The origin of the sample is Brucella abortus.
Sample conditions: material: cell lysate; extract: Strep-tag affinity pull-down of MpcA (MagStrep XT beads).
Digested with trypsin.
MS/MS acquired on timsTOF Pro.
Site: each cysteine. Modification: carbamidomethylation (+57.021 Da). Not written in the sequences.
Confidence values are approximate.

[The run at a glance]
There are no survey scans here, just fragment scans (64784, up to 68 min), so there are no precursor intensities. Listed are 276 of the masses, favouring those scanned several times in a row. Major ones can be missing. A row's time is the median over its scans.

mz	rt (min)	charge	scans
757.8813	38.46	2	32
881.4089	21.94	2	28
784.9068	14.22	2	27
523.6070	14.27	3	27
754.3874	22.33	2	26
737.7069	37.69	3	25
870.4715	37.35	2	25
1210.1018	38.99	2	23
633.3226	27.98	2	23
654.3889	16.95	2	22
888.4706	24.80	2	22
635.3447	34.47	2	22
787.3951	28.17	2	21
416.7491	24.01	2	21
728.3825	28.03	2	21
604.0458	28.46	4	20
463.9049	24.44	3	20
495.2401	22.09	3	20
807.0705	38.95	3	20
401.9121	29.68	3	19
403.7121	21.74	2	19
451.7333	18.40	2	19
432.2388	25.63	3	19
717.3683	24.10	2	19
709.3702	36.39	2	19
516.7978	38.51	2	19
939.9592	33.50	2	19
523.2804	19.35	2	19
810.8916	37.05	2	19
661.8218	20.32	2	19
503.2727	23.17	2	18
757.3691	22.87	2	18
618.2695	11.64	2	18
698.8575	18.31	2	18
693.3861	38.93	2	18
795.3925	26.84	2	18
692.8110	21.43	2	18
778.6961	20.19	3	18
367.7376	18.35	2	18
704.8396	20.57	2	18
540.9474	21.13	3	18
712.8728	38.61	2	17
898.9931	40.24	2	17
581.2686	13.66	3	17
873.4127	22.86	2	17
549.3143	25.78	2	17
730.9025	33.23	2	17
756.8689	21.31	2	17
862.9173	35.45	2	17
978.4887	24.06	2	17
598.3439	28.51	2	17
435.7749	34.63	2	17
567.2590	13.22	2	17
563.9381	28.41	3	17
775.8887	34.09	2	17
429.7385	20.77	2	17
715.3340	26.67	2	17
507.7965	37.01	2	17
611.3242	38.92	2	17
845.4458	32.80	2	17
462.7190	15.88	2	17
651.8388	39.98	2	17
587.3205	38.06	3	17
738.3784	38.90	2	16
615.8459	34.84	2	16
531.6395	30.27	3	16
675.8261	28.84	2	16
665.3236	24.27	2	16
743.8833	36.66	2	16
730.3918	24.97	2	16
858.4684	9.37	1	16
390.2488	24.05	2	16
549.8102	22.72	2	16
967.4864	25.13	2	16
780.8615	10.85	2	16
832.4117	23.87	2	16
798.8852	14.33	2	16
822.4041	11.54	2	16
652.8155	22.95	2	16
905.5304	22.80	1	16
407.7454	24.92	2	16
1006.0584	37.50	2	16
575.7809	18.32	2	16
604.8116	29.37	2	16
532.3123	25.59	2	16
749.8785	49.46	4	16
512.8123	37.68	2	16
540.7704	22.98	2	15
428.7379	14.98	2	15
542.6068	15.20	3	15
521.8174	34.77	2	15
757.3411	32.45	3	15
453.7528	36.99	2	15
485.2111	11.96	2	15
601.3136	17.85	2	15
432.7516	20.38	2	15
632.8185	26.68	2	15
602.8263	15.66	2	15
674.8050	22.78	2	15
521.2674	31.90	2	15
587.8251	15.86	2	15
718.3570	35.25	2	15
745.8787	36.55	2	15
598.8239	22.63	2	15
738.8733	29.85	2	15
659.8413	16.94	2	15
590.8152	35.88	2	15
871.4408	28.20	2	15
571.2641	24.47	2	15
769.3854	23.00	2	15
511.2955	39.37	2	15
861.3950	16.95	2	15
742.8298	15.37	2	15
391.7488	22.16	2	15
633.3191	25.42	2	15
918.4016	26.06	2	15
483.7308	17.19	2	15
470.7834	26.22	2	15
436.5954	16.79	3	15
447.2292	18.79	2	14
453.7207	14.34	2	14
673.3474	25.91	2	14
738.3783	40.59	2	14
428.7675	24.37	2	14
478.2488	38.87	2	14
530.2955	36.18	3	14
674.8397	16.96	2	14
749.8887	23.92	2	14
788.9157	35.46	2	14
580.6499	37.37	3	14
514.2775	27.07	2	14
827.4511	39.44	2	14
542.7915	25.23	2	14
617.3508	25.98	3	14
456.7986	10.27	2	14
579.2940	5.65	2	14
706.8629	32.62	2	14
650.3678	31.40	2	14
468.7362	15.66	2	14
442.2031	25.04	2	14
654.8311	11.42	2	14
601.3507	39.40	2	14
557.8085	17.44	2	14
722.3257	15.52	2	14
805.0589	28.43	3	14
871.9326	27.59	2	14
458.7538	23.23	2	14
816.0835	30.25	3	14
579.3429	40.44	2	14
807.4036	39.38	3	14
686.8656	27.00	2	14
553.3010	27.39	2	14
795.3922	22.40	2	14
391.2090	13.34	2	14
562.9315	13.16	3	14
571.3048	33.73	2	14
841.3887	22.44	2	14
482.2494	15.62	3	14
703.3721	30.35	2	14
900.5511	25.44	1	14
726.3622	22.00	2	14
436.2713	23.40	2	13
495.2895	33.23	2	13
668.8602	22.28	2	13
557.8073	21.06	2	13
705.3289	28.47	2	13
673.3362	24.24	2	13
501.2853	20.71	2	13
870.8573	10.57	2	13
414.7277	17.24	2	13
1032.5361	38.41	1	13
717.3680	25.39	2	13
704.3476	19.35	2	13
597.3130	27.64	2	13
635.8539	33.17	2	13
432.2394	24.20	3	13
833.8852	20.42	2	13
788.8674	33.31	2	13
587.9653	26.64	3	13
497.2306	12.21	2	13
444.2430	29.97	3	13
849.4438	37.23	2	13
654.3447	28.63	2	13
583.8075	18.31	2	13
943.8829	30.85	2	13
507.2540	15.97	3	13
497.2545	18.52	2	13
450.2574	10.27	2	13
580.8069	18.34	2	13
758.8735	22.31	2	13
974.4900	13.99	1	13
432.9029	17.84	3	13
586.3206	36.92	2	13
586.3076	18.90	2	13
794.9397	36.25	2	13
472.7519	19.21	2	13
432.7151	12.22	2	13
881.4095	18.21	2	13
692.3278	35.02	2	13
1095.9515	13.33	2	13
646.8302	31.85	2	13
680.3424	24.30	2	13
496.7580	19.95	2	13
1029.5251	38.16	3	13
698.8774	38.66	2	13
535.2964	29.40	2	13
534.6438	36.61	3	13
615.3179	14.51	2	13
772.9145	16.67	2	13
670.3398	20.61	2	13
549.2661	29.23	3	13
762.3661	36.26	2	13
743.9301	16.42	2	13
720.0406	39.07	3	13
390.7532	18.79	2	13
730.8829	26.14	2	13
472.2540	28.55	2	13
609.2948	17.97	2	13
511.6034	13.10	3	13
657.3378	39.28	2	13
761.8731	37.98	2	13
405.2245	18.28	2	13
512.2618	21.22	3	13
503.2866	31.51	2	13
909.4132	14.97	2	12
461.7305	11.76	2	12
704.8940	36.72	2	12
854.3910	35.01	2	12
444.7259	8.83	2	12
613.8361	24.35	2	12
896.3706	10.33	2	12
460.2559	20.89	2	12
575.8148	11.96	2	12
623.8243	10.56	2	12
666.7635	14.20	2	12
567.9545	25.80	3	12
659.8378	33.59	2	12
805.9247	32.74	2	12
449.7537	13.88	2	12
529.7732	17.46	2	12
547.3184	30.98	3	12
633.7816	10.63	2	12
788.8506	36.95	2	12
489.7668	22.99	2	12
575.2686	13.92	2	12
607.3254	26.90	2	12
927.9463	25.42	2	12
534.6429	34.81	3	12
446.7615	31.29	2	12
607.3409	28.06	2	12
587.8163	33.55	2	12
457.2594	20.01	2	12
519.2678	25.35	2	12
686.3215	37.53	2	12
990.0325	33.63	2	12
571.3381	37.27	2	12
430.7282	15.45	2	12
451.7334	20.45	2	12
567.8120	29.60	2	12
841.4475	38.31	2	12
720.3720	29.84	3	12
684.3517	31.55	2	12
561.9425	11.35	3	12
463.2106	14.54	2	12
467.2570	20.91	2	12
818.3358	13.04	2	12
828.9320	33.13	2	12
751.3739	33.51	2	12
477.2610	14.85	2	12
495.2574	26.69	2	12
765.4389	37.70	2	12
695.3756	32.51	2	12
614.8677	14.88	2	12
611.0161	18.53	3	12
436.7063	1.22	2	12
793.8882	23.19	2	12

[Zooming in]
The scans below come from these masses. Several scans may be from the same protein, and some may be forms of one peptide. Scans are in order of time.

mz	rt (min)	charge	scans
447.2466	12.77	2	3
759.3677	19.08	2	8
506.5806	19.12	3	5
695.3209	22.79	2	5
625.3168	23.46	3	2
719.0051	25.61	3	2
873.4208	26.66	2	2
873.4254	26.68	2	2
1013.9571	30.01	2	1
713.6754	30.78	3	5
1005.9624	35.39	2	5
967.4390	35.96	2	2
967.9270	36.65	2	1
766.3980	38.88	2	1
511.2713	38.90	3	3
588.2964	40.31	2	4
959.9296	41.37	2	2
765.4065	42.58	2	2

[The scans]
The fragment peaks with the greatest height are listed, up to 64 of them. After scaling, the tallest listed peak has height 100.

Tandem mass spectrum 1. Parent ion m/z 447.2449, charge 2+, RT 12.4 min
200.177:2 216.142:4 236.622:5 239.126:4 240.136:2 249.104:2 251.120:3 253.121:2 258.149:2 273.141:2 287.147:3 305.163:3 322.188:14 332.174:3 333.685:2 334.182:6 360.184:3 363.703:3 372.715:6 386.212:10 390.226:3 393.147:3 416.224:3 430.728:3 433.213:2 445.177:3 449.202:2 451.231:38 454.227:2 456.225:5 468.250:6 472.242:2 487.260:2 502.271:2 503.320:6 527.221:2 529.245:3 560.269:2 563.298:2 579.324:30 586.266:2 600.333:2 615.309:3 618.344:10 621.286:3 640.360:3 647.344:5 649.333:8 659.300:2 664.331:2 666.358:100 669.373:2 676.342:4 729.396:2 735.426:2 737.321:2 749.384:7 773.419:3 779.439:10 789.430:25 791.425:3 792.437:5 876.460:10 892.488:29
Fragment ions: 322.19 y2, 451.23 y3, 579.32 y4, 666.36 y5, 333.69 y5++, 779.44 y6, 390.23 y6++, 360.18 b6++, 305.16 y2-NH3, 433.21 y3-H2O, 649.33 y5-NH3
Best candidate: NLSKEFR
Confidence: 0.99
Protein: Oligopeptide ABC transporter, periplasmic oligopeptide-binding protein (BruAb2_0684, Q577U3)

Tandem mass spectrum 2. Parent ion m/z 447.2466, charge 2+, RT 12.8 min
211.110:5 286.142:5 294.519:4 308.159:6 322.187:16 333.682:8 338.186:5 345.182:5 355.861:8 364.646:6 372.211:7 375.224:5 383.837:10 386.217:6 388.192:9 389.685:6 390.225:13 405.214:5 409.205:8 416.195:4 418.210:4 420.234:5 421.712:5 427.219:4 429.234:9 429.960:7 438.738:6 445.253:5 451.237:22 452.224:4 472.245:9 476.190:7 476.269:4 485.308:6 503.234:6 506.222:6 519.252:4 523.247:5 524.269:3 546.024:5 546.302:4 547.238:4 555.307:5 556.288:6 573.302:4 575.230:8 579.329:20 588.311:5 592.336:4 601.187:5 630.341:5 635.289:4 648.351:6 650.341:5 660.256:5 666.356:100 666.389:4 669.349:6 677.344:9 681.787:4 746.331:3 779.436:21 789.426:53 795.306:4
Same precursor as scan 1 and at about the same time. Shared peaks include scan 1's y2, y4, y5, y5++, y6 and y6++.
Fragment ions: 322.19 y2, 579.33 y4, 666.36 y5, 333.68 y5++, 779.44 y6, 390.23 y6++, 648.35 y5-H2O, 211.11 b2-NH3, 438.74 precursor-NH3++, 405.21 internal-KEF
Best candidate: NLSKEFR
Confidence: 0.99
Protein: Oligopeptide ABC transporter, periplasmic oligopeptide-binding protein (BruAb2_0684, Q577U3)

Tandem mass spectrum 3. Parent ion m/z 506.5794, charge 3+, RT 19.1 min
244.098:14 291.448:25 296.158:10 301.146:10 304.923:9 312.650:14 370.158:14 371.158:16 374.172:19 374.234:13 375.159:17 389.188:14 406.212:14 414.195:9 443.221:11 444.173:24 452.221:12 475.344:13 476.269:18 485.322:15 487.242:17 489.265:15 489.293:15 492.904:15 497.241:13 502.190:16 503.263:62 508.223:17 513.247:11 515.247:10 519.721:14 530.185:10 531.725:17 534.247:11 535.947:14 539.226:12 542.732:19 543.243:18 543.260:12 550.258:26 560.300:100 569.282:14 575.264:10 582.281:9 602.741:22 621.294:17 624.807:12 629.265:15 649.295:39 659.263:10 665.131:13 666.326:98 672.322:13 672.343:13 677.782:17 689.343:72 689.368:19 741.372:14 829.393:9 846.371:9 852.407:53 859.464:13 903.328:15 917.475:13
Fragment ions: 374.23 y3, 489.27 y4, 560.30 y5, 689.34 y6, 852.41 y7, 503.26 b4, 666.33 b5, 829.39 b6, 515.25 b8++, 672.32 y6-NH3, 649.30 b5-NH3, 414.20 internal-ADQV, 444.17 internal-EADQ
Best candidate: KNPYYYEADQVK
Confidence: 0.99
Protein: Oligopeptide ABC transporter, periplasmic oligopeptide-binding protein (BruAb2_0684, Q577U3)

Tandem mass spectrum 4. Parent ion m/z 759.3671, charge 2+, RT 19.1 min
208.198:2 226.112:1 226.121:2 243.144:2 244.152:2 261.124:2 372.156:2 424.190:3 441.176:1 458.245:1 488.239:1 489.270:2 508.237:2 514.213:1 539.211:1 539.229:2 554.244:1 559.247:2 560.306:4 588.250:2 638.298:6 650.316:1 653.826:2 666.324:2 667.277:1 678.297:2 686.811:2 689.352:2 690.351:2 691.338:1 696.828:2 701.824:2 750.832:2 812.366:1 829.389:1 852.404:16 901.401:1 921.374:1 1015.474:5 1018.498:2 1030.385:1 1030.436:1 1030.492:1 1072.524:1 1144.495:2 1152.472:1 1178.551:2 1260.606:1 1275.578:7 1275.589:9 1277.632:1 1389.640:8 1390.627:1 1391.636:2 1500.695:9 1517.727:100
Same neutral mass as scan 3, at another charge and at about the same time. The peaks in common include scan 3's b5, b6, y4, y5, y6 and y7.
Fragment ions: 489.27 y4, 560.31 y5, 689.35 y6, 852.40 y7, 1015.47 y8, 508.24 y8++, 1178.55 y9, 1275.59 y10, 638.30 y10++, 1389.64 y11, 243.14 b2, 666.32 b5, 829.39 b6, 1144.50 b9, 686.81 y11-NH3++, 226.12 b2-NH3, 812.37 b6-NH3, 1517.73 precursor, 424.19 internal-PYY
Best candidate: KNPYYYEADQVK
Confidence: 0.99
Protein: Oligopeptide ABC transporter, periplasmic oligopeptide-binding protein (BruAb2_0684, Q577U3)

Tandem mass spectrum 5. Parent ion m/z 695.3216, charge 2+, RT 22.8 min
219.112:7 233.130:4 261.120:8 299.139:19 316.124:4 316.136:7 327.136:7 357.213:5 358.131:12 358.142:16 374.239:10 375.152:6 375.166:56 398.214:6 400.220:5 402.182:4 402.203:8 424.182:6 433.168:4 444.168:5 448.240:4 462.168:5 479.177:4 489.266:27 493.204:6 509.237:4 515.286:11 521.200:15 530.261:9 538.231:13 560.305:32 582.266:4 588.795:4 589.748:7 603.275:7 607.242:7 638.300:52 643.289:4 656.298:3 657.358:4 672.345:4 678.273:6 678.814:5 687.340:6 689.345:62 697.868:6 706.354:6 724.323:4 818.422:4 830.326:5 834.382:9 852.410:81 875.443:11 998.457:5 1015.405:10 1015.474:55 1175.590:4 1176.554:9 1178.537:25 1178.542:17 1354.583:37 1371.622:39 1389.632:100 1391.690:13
Relative to scan 3, the neutral mass is about 128.09 Da lighter. The peaks in common include that scan's y3, y4, y5, y6 and y7. Shifted by that mass: scan 3's b4 to 375.17 (b3 here), b5 to 538.23 (b4 here).
Fragment ions: 374.24 y3, 489.27 y4, 560.31 y5, 689.35 y6, 852.41 y7, 1015.47 y8, 1178.54 y9, 638.30 y10++, 375.17 b3, 538.23 b4, 357.21 y3-NH3, 998.46 y8-NH3, 358.14 b3-NH3, 521.20 b4-NH3, 1389.63 precursor, 299.14 internal-YY-CO, 327.14 internal-YY, 479.18 internal-YEAD
Best candidate: NPYYYEADQVK
Confidence: 0.99
Protein: Oligopeptide ABC transporter, periplasmic oligopeptide-binding protein (BruAb2_0684, Q577U3)
Apparently also in the isolation window: ITSNVGIDAATAEK (2+, m/z 695.37): 448.24 y4, 515.29 b5, 818.42 y8, 875.44 y9, 1175.59 y12

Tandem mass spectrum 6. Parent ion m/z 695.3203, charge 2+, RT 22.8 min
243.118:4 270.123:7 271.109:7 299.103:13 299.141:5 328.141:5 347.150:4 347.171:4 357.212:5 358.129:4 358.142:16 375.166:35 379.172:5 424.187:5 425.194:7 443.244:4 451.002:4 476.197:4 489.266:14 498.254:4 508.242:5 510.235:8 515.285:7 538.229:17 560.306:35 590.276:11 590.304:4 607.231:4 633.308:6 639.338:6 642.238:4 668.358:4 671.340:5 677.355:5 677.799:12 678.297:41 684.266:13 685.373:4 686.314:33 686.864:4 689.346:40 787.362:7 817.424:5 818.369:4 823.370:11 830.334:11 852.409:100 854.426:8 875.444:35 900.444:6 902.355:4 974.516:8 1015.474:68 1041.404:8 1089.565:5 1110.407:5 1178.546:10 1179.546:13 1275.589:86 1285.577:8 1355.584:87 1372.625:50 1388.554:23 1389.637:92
Same precursor as scan 5 and at about the same time. The peaks in common include scan 5's b3, b4, y4, y5, y6, y7, y8 and y9.
Fragment ions: 489.27 y4, 560.31 y5, 689.35 y6, 852.41 y7, 1015.47 y8, 508.24 y8++, 1178.55 y9, 1275.59 y10, 375.17 b3, 538.23 b4, 830.33 b6, 357.21 y3-NH3, 671.34 y6-H2O, 358.14 b3-NH3, 684.27 b5-NH3, 347.17 a3, 510.24 a4, 686.31 precursor-H2O++, 1389.64 precursor, 424.19 internal-PYY, 1179.55 y9 isotope
Best candidate: NPYYYEADQVK
Confidence: 0.99
Protein: Oligopeptide ABC transporter, periplasmic oligopeptide-binding protein (BruAb2_0684, Q577U3)

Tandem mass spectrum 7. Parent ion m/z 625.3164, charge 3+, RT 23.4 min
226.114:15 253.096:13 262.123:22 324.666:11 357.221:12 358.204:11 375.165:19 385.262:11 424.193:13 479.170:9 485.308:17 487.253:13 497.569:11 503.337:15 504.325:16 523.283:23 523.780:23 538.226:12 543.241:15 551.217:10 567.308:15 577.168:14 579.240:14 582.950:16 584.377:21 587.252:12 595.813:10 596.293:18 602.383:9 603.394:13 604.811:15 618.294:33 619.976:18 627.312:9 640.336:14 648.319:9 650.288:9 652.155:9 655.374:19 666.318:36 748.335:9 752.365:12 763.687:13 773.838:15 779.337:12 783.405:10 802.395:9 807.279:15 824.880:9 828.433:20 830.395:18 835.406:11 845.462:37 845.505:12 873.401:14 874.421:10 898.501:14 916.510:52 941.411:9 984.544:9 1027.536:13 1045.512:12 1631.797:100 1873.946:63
Against scan 4, this peptide measures about 356.21 Da heavier. Recurring here: that scan's b5. Moved by the same mass: scan 4's y4 to 845.46 (y7 here), y5 to 916.51 (y8 here), y10 to 1631.80 (y13 here).
Fragment ions: 602.38 y5, 845.46 y7, 916.51 y8, 523.28 y9++, 604.81 y10++, 1631.80 y13, 666.32 b5, 358.20 y3-NH3, 485.31 y4-H2O, 584.38 y5-H2O, 828.43 y7-NH3, 898.50 y8-H2O, 1027.54 y9-H2O, 595.81 y10-H2O++, 596.29 y10-NH3++, 648.32 b5-H2O, 324.67 b5-H2O++, 941.41 b7-NH3, 375.17 internal-NPY, 538.23 internal-NPYY, 587.25 internal-PYYY
Best candidate: KNPYYYEADQVKIDK
Confidence: 0.90
Protein: Oligopeptide ABC transporter, periplasmic oligopeptide-binding protein (BruAb2_0684, Q577U3)

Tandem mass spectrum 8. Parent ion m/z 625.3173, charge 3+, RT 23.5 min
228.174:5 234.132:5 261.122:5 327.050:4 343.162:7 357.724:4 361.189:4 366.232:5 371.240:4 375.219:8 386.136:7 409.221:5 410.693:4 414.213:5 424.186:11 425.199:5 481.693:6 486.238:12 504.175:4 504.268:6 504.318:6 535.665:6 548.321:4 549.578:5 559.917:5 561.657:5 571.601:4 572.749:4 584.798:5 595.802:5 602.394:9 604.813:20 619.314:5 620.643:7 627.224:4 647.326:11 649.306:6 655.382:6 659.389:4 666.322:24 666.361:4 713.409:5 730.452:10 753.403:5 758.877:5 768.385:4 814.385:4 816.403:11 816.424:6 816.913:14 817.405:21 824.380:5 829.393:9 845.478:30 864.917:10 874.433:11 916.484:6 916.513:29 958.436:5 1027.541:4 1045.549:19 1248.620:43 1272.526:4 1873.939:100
Same precursor as scan 7 and at about the same time. Shared peaks include that scan's b5, y5, y7, y8 and y10++.
Fragment ions: 375.22 y3, 602.39 y5, 730.45 y6, 845.48 y7, 916.51 y8, 1045.55 y9, 604.81 y10++, 816.40 y13++, 666.32 b5, 829.39 b6, 958.44 b7, 572.75 b9++, 713.41 y6-NH3, 1027.54 y9-H2O, 595.80 y10-H2O++, 758.88 y12-H2O++, 864.92 y14-NH3++, 486.24 b4-NH3, 649.31 b5-NH3, 619.31 precursor-H2O+++, 1873.94 precursor, 343.16 internal-DQV, 424.19 internal-PYY
Best candidate: KNPYYYEADQVKIDK
Confidence: 0.99
Protein: Oligopeptide ABC transporter, periplasmic oligopeptide-binding protein (BruAb2_0684, Q577U3)

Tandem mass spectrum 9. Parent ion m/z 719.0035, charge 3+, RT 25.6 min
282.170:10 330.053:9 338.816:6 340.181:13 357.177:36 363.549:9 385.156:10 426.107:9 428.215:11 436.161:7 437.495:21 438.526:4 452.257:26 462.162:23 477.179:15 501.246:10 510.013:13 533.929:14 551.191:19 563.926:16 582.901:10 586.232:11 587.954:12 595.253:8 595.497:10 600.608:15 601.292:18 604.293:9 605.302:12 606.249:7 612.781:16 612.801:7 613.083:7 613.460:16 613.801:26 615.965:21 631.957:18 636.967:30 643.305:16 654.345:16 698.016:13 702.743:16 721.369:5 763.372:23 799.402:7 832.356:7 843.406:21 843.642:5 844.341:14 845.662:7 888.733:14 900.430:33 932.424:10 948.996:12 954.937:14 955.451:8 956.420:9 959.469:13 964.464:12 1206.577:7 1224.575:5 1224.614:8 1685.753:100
Fragment ions: 799.40 y6, 612.80 y10++, 763.37 y13++, 1685.75 y14, 357.18 b3, 832.36 b7, 1206.58 y10-H2O, 604.29 y10-NH3++, 954.94 y16-H2O++, 501.25 internal-VQIC
Best candidate: EVQICSDVPAEQM(+15.99)DYVKK
Confidence: 0.90
Protein: Oligopeptide ABC transporter, periplasmic oligopeptide-binding protein (BruAb2_0684, Q577U3)

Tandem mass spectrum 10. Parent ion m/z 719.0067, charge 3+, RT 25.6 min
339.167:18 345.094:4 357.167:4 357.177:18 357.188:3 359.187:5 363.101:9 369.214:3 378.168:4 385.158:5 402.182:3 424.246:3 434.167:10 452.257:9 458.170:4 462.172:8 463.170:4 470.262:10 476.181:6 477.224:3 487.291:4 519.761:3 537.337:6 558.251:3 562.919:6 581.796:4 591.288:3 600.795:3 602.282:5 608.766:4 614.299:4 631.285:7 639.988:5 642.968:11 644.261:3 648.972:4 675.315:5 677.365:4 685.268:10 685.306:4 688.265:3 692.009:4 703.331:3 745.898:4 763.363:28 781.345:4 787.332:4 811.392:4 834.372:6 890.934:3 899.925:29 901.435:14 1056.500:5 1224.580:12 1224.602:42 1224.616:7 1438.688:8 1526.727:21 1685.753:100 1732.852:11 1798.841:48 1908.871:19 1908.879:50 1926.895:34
The same precursor as scan 9 and at about the same time. The peaks in common include that scan's b3, y13++ and y14.
Fragment ions: 537.34 y4, 1056.50 y8, 1224.60 y10, 1438.69 y12, 763.36 y13++, 1685.75 y14, 1798.84 y15, 899.93 y15++, 1926.90 y16, 642.97 y16+++, 357.18 b3, 470.26 b4, 834.37 y14-H2O++, 1908.88 y16-H2O, 339.17 b3-H2O, 452.26 b4-H2O, 378.17 internal-DYV, 402.18 internal-QIC, 476.18 internal-ICSD, 688.27 internal-PAEQM(+15.99)D
Best candidate: EVQICSDVPAEQM(+15.99)DYVKK
Confidence: 0.90
Protein: Oligopeptide ABC transporter, periplasmic oligopeptide-binding protein (BruAb2_0684, Q577U3)

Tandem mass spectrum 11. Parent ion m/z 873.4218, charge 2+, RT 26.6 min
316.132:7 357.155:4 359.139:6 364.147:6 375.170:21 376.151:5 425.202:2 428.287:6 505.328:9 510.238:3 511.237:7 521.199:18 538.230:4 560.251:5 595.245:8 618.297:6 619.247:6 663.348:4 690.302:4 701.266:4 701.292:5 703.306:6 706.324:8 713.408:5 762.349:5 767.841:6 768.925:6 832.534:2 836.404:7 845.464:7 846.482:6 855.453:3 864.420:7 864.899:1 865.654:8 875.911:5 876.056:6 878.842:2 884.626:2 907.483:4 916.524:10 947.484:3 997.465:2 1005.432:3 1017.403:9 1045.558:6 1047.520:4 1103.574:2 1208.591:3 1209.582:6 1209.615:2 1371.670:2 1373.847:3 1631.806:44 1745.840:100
Compared with scan 7, this peptide measures about 128.10 Da lighter. Shared peaks include scan 7's y7, y8 and y13. Moved by the same mass: that scan's b5 to 538.23 (b4 here).
Fragment ions: 845.46 y7, 916.52 y8, 1045.56 y9, 1371.67 y11, 1631.81 y13, 375.17 b3, 538.23 b4, 701.29 b5, 713.41 y6-NH3, 357.16 b3-H2O, 521.20 b4-NH3, 510.24 a4, 864.42 precursor-H2O++, 864.90 precursor-NH3++, 1745.84 precursor
Best candidate: NPYYYEADQVKIDK
Confidence: 0.90
Protein: Oligopeptide ABC transporter, periplasmic oligopeptide-binding protein (BruAb2_0684, Q577U3)

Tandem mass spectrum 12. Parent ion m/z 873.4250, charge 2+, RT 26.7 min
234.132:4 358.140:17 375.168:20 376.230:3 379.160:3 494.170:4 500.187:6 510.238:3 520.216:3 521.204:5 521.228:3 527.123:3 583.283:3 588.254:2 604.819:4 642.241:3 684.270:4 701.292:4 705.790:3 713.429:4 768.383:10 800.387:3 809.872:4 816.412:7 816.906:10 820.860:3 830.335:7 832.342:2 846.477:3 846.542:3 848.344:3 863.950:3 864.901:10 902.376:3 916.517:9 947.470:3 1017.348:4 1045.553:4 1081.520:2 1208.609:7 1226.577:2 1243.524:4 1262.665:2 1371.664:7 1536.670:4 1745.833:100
The same precursor as scan 11 and at about the same time. Recurring here: scan 11's b3, b5, y8, y9 and y11.
Fragment ions: 916.52 y8, 1045.55 y9, 1208.61 y10, 604.82 y10++, 1371.66 y11, 816.41 y13++, 375.17 b3, 701.29 b5, 830.34 b6, 1243.52 b10, 713.43 y6-NH3, 358.14 b3-NH3, 520.22 b4-H2O, 521.20 b4-NH3, 684.27 b5-NH3, 864.90 precursor-NH3++, 1745.83 precursor
Best candidate: NPYYYEADQVKIDK
Confidence: 0.90
Protein: Oligopeptide ABC transporter, periplasmic oligopeptide-binding protein (BruAb2_0684, Q577U3)

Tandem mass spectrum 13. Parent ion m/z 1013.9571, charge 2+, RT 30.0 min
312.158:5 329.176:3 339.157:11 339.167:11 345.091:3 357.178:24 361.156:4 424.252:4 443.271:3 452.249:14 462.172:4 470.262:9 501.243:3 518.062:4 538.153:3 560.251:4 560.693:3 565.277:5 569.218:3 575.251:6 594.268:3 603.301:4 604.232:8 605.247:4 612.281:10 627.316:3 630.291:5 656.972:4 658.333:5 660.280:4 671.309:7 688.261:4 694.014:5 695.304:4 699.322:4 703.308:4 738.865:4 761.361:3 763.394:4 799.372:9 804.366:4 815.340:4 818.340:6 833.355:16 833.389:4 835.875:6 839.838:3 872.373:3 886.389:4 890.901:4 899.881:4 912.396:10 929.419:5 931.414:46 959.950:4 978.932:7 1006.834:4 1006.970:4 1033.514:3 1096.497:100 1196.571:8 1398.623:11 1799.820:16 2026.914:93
Compared with scan 9, the neutral mass is about 128.09 Da lighter. Recurring here: scan 9's b3. Moved by the same mass, divided by the ion's charge: that scan's y6 to 671.31 (y5 here), y13++ to 699.32 (y12++ here).
Fragment ions: 671.31 y5, 799.37 y6, 1096.50 y9, 699.32 y12++, 835.88 y14++, 357.18 b3, 470.26 b4, 630.29 b5, 931.41 b8, 890.90 y15-H2O++, 339.17 b3-H2O, 452.25 b4-H2O, 612.28 b5-H2O, 2026.91 precursor, 312.16 internal-DVP, 361.16 internal-ICS, 688.26 internal-PAEQM(+15.99)D
Best candidate: EVQICSDVPAEQM(+15.99)DYVK
Confidence: 0.90
Protein: Oligopeptide ABC transporter, periplasmic oligopeptide-binding protein (BruAb2_0684, Q577U3)

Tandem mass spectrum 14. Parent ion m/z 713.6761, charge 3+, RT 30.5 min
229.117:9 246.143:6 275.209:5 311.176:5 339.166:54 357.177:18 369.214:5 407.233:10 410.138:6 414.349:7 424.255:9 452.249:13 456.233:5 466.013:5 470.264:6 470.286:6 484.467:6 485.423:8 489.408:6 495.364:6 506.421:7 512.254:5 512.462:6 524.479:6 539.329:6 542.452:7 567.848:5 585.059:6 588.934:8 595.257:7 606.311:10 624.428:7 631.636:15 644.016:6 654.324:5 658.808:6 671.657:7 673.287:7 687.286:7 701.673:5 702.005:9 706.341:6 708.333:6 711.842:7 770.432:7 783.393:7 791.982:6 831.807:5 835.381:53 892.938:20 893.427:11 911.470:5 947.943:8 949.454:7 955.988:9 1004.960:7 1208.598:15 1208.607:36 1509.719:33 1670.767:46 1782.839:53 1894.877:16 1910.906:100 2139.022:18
Relative to scan 10, this peptide measures about 15.99 Da lighter. Shared peaks include that scan's b3 and b4. Shifted by that mass: that scan's y10 to 1208.60, y15 to 1782.84, y16 to 1910.91.
Fragment ions: 275.21 y2, 783.39 y6, 911.47 y7, 456.23 y7++, 1208.60 y10, 654.32 y11++, 711.84 y12++, 1509.72 y13, 835.38 y14++, 1782.84 y15, 1910.91 y16, 229.12 b2, 357.18 b3, 470.26 b4, 512.25 y8-NH3++, 339.17 b3-H2O, 452.25 b4-H2O, 2139.02 precursor, 410.14 internal-MDY
Best candidate: EVQICSDVPAEQMDYVKK
Confidence: 0.99
Protein: Oligopeptide ABC transporter, periplasmic oligopeptide-binding protein (BruAb2_0684, Q577U3)

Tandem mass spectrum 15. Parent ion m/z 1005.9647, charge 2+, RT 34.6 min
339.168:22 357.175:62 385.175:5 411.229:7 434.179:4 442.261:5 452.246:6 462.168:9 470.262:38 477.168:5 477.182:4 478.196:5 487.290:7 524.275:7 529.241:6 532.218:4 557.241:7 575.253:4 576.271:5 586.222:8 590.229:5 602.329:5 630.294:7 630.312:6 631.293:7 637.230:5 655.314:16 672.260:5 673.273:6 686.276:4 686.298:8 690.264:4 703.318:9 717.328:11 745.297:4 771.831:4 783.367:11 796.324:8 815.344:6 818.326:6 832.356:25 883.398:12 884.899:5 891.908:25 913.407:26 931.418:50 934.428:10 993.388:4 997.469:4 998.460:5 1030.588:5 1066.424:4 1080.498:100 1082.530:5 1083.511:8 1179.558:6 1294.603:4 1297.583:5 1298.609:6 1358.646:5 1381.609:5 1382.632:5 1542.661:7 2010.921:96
Compared with scan 13, this peptide measures about 15.98 Da lighter. Shared peaks include that scan's b3, b4, b5 and b8. Shifted by that mass: scan 13's y5 to 655.31, y9 to 1080.50.
Fragment ions: 524.28 y4, 655.31 y5, 783.37 y6, 1080.50 y9, 1179.56 y10, 1294.60 y11, 1381.61 y12, 891.91 y15++, 357.18 b3, 470.26 b4, 630.29 b5, 717.33 b6, 832.36 b7, 931.42 b8, 883.40 y15-NH3++, 339.17 b3-H2O, 452.25 b4-H2O, 913.41 b8-H2O, 2010.92 precursor, 462.17 internal-CSDV, 557.24 internal-PAEQM
Best candidate: EVQICSDVPAEQMDYVK
Confidence: 0.99
Protein: Oligopeptide ABC transporter, periplasmic oligopeptide-binding protein (BruAb2_0684, Q577U3)

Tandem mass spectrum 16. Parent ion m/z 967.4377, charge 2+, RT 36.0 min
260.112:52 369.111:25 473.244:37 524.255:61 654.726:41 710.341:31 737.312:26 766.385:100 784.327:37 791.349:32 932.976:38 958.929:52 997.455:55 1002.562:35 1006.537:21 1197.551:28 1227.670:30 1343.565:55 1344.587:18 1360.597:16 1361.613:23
Fragment ions: 473.24 y4, 1197.55 y10, 997.46 b9, 1360.60 b12, 791.35 y7-NH3, 1343.57 b12-NH3, 958.93 precursor-NH3++
Best candidate: MVTNGAYM(+15.99)LESFTPNDK
Confidence: 0.90
Protein: Oligopeptide ABC transporter, periplasmic oligopeptide-binding protein (BruAb2_0684, Q577U3)

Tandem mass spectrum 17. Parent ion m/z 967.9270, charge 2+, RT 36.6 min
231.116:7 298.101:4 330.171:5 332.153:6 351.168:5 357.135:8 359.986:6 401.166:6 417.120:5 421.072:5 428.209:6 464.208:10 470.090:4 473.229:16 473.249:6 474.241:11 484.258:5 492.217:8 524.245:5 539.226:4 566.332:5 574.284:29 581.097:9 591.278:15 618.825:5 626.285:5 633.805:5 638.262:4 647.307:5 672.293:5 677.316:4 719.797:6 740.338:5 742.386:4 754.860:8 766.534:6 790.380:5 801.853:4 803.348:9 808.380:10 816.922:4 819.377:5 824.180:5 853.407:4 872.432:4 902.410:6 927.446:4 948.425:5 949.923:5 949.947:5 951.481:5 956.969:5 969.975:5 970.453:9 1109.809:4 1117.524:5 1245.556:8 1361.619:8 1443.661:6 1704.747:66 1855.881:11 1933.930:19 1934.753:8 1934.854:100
Fragment ions: 473.23 y4, 574.28 y5, 808.38 y7, 1704.75 y15, 902.41 y16++, 231.12 b2, 790.38 y7-H2O, 672.29 y11-NH3++, 1934.85 precursor
Best candidate: MVTN(+0.98)GAYM(+15.99)LESFTPNDK
Confidence: 0.50
Protein: Oligopeptide ABC transporter, periplasmic oligopeptide-binding protein (BruAb2_0684, Q577U3), if the peptide is right

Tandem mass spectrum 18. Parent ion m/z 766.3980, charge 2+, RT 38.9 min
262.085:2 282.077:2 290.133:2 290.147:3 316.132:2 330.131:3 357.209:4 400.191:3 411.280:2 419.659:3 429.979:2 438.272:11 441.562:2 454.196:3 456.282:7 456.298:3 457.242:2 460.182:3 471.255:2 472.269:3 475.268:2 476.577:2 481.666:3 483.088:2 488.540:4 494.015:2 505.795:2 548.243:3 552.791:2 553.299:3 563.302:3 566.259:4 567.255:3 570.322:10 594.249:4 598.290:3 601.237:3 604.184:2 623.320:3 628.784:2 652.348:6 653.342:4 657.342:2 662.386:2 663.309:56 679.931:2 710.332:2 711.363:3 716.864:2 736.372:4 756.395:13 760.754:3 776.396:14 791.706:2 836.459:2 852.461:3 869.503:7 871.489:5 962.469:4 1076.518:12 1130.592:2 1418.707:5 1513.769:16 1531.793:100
Fragment ions: 290.15 y2, 566.26 y4, 663.31 y5, 776.40 y6, 962.47 y7, 1076.52 y8, 652.35 y10++, 1418.71 y11, 357.21 b3, 456.28 b4, 570.32 b5, 756.40 b6, 869.50 b7, 548.24 y4-H2O, 438.27 b4-H2O, 553.30 b5-NH3, 852.46 b7-NH3, 475.27 b8-NH3++, 1531.79 precursor, 457.24 internal-DKVN
Best candidate: IDKVNWIPFEDR
Confidence: 0.99
Protein: Oligopeptide ABC transporter, periplasmic oligopeptide-binding protein (BruAb2_0684, Q577U3)

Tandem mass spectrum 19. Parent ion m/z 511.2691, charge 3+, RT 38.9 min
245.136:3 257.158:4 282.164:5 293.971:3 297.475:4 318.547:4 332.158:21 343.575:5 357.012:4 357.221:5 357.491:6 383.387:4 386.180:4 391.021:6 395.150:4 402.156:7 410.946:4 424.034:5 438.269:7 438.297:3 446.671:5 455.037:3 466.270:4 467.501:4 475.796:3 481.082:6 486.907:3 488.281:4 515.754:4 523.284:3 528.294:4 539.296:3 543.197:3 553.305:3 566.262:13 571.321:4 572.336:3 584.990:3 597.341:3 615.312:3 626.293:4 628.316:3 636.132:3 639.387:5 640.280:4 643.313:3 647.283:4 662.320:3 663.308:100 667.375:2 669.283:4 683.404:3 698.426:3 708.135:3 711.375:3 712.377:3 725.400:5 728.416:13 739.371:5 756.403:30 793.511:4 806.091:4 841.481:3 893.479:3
Same neutral mass as scan 18, at another charge and at about the same time. Recurring here: that scan's b6, y4 and y5.
Fragment ions: 566.26 y4, 663.31 y5, 332.16 y5++, 756.40 b6, 402.16 y3-NH3, 438.27 b4-H2O, 553.31 b5-NH3, 739.37 b6-NH3, 528.29 internal-KVNW
Best candidate: IDKVNWIPFEDR
Confidence: 0.90
Protein: Oligopeptide ABC transporter, periplasmic oligopeptide-binding protein (BruAb2_0684, Q577U3)

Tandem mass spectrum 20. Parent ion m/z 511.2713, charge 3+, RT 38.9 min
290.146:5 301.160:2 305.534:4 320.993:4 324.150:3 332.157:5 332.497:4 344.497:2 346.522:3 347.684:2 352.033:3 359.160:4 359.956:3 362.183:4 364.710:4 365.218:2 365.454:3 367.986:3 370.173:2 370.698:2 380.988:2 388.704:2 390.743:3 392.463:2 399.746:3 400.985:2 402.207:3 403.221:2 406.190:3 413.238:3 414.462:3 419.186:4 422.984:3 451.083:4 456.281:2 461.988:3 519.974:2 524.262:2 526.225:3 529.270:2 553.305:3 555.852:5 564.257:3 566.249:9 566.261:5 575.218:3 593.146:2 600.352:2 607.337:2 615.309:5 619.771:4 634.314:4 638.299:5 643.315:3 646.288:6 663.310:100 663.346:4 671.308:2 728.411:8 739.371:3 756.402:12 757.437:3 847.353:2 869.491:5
Same precursor as scan 19 and at about the same time. The peaks in common include that scan's b6, y4, y5 and y5++.
Fragment ions: 290.15 y2, 419.19 y3, 566.26 y4, 663.31 y5, 332.16 y5++, 388.70 y6++, 456.28 b4, 756.40 b6, 869.49 b7, 646.29 y5-NH3, 553.31 b5-NH3, 739.37 b6-NH3, 728.41 a6
Best candidate: IDKVNWIPFEDR
Confidence: 0.99
Protein: Oligopeptide ABC transporter, periplasmic oligopeptide-binding protein (BruAb2_0684, Q577U3)

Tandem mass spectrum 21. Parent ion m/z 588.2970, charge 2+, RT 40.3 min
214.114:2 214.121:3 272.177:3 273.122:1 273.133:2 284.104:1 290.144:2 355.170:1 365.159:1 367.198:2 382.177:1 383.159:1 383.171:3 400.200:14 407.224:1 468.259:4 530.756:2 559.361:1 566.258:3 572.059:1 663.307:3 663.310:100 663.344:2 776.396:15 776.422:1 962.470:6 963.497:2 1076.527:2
Relative to scan 18, the neutral mass is about 356.20 Da lighter. The peaks in common include that scan's y2, y4, y5, y6, y7 and y8. Moved by the same mass: that scan's b5 to 214.12 (b2 here), b6 to 400.20 (b3 here).
Fragment ions: 290.14 y2, 566.26 y4, 663.31 y5, 776.40 y6, 962.47 y7, 1076.53 y8, 214.12 b2, 400.20 b3, 273.12 y2-NH3, 383.17 b3-NH3
Best candidate: VNWIPFEDR
Confidence: 0.99
Protein: Oligopeptide ABC transporter, periplasmic oligopeptide-binding protein (BruAb2_0684, Q577U3)

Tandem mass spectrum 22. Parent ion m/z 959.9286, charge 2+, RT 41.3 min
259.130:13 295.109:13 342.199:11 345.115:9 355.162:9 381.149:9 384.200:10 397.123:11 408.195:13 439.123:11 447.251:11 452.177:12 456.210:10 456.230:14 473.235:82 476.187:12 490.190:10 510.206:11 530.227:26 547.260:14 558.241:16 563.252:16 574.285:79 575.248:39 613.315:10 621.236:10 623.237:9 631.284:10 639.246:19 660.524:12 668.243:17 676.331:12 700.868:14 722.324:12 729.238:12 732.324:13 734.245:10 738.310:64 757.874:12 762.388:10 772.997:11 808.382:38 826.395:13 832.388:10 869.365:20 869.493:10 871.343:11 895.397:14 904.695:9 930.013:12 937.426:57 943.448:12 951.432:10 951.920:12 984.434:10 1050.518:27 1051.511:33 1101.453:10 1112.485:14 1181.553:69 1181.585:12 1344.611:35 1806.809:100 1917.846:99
Fragment ions: 473.24 y4, 574.29 y5, 808.38 y7, 937.43 y8, 1050.52 y9, 1181.55 y10, 1344.61 y11, 575.25 b6, 738.31 b7, 869.37 b8, 456.21 y4-NH3, 951.43 precursor-NH3++, 408.20 internal-YML
Best candidate: MVTN(+0.98)GAYMLESFTPNDK
Confidence: 0.85
Protein: Oligopeptide ABC transporter, periplasmic oligopeptide-binding protein (BruAb2_0684, Q577U3)

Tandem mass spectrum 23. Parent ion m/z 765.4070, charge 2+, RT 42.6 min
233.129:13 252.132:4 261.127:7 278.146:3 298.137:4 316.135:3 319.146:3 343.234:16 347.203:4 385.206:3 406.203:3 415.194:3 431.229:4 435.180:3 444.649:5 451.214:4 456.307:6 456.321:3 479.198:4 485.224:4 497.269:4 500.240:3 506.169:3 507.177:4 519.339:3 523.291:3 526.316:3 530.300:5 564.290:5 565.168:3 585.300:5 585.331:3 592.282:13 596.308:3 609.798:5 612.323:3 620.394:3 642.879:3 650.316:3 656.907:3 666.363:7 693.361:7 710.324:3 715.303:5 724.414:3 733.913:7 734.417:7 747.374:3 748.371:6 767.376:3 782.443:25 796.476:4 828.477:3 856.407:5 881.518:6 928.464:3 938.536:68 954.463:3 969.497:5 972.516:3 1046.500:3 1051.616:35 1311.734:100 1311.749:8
Fragment ions: 343.23 y3, 456.32 y4, 782.44 y6, 881.52 y7, 938.54 y8, 1051.62 y9, 526.32 y9++, 1311.73 y11, 316.14 b3, 479.20 b4, 592.28 b5, 748.37 b7, 564.29 a5, 431.23 internal-PYLG, 530.30 internal-PYLGV, 693.36 internal-PYLGVY
Best candidate: M(+15.99)APYLGVYYLPVK
Confidence: 0.99
Protein: Oligopeptide ABC transporter, periplasmic oligopeptide-binding protein (BruAb2_0684, Q577U3)

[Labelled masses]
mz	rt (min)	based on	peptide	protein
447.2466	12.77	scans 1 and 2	NLSKEFR	Oligopeptide ABC transporter, periplasmic oligopeptide-binding protein (Q577U3)
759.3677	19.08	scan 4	KNPYYYEADQVK	Oligopeptide ABC transporter, periplasmic oligopeptide-binding protein (Q577U3)
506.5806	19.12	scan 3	KNPYYYEADQVK	Oligopeptide ABC transporter, periplasmic oligopeptide-binding protein (Q577U3)
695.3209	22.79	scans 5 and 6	NPYYYEADQVK	Oligopeptide ABC transporter, periplasmic oligopeptide-binding protein (Q577U3)
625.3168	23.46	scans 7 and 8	KNPYYYEADQVKIDK	Oligopeptide ABC transporter, periplasmic oligopeptide-binding protein (Q577U3)
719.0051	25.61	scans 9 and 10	EVQICSDVPAEQM(+15.99)DYVKK	Oligopeptide ABC transporter, periplasmic oligopeptide-binding protein (Q577U3)
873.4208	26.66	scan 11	NPYYYEADQVKIDK	Oligopeptide ABC transporter, periplasmic oligopeptide-binding protein (Q577U3)
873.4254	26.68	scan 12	NPYYYEADQVKIDK	Oligopeptide ABC transporter, periplasmic oligopeptide-binding protein (Q577U3)
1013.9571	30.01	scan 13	EVQICSDVPAEQM(+15.99)DYVK	Oligopeptide ABC transporter, periplasmic oligopeptide-binding protein (Q577U3)
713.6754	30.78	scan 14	EVQICSDVPAEQMDYVKK	Oligopeptide ABC transporter, periplasmic oligopeptide-binding protein (Q577U3)
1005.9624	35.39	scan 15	EVQICSDVPAEQMDYVK	Oligopeptide ABC transporter, periplasmic oligopeptide-binding protein (Q577U3)
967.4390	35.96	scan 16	MVTNGAYM(+15.99)LESFTPNDK	Oligopeptide ABC transporter, periplasmic oligopeptide-binding protein (Q577U3)
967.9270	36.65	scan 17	MVTN(+0.98)GAYM(+15.99)LESFTPNDK (only a guess)	Oligopeptide ABC transporter, periplasmic oligopeptide-binding protein (Q577U3), if the peptide is right
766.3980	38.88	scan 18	IDKVNWIPFEDR	Oligopeptide ABC transporter, periplasmic oligopeptide-binding protein (Q577U3)
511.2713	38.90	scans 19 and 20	IDKVNWIPFEDR	Oligopeptide ABC transporter, periplasmic oligopeptide-binding protein (Q577U3)
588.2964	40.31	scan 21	VNWIPFEDR	Oligopeptide ABC transporter, periplasmic oligopeptide-binding protein (Q577U3)
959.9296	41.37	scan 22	MVTN(+0.98)GAYMLESFTPNDK	Oligopeptide ABC transporter, periplasmic oligopeptide-binding protein (Q577U3)
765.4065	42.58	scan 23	M(+15.99)APYLGVYYLPVK	Oligopeptide ABC transporter, periplasmic oligopeptide-binding protein (Q577U3)

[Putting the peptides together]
- Scans 1, 2, 3, 4, 5, 6, 7, 8, 9, 10, 11, 12, 13, 14, 15, 16, 18, 19, 20, 21, 22 and 23: 11 peptides of Oligopeptide ABC transporter, periplasmic oligopeptide-binding protein (BruAb2_0684, Q577U3). These scans cover residues 194-210, 215-238 and 249-286 of its 525 residues. Scan 17 may belong here too.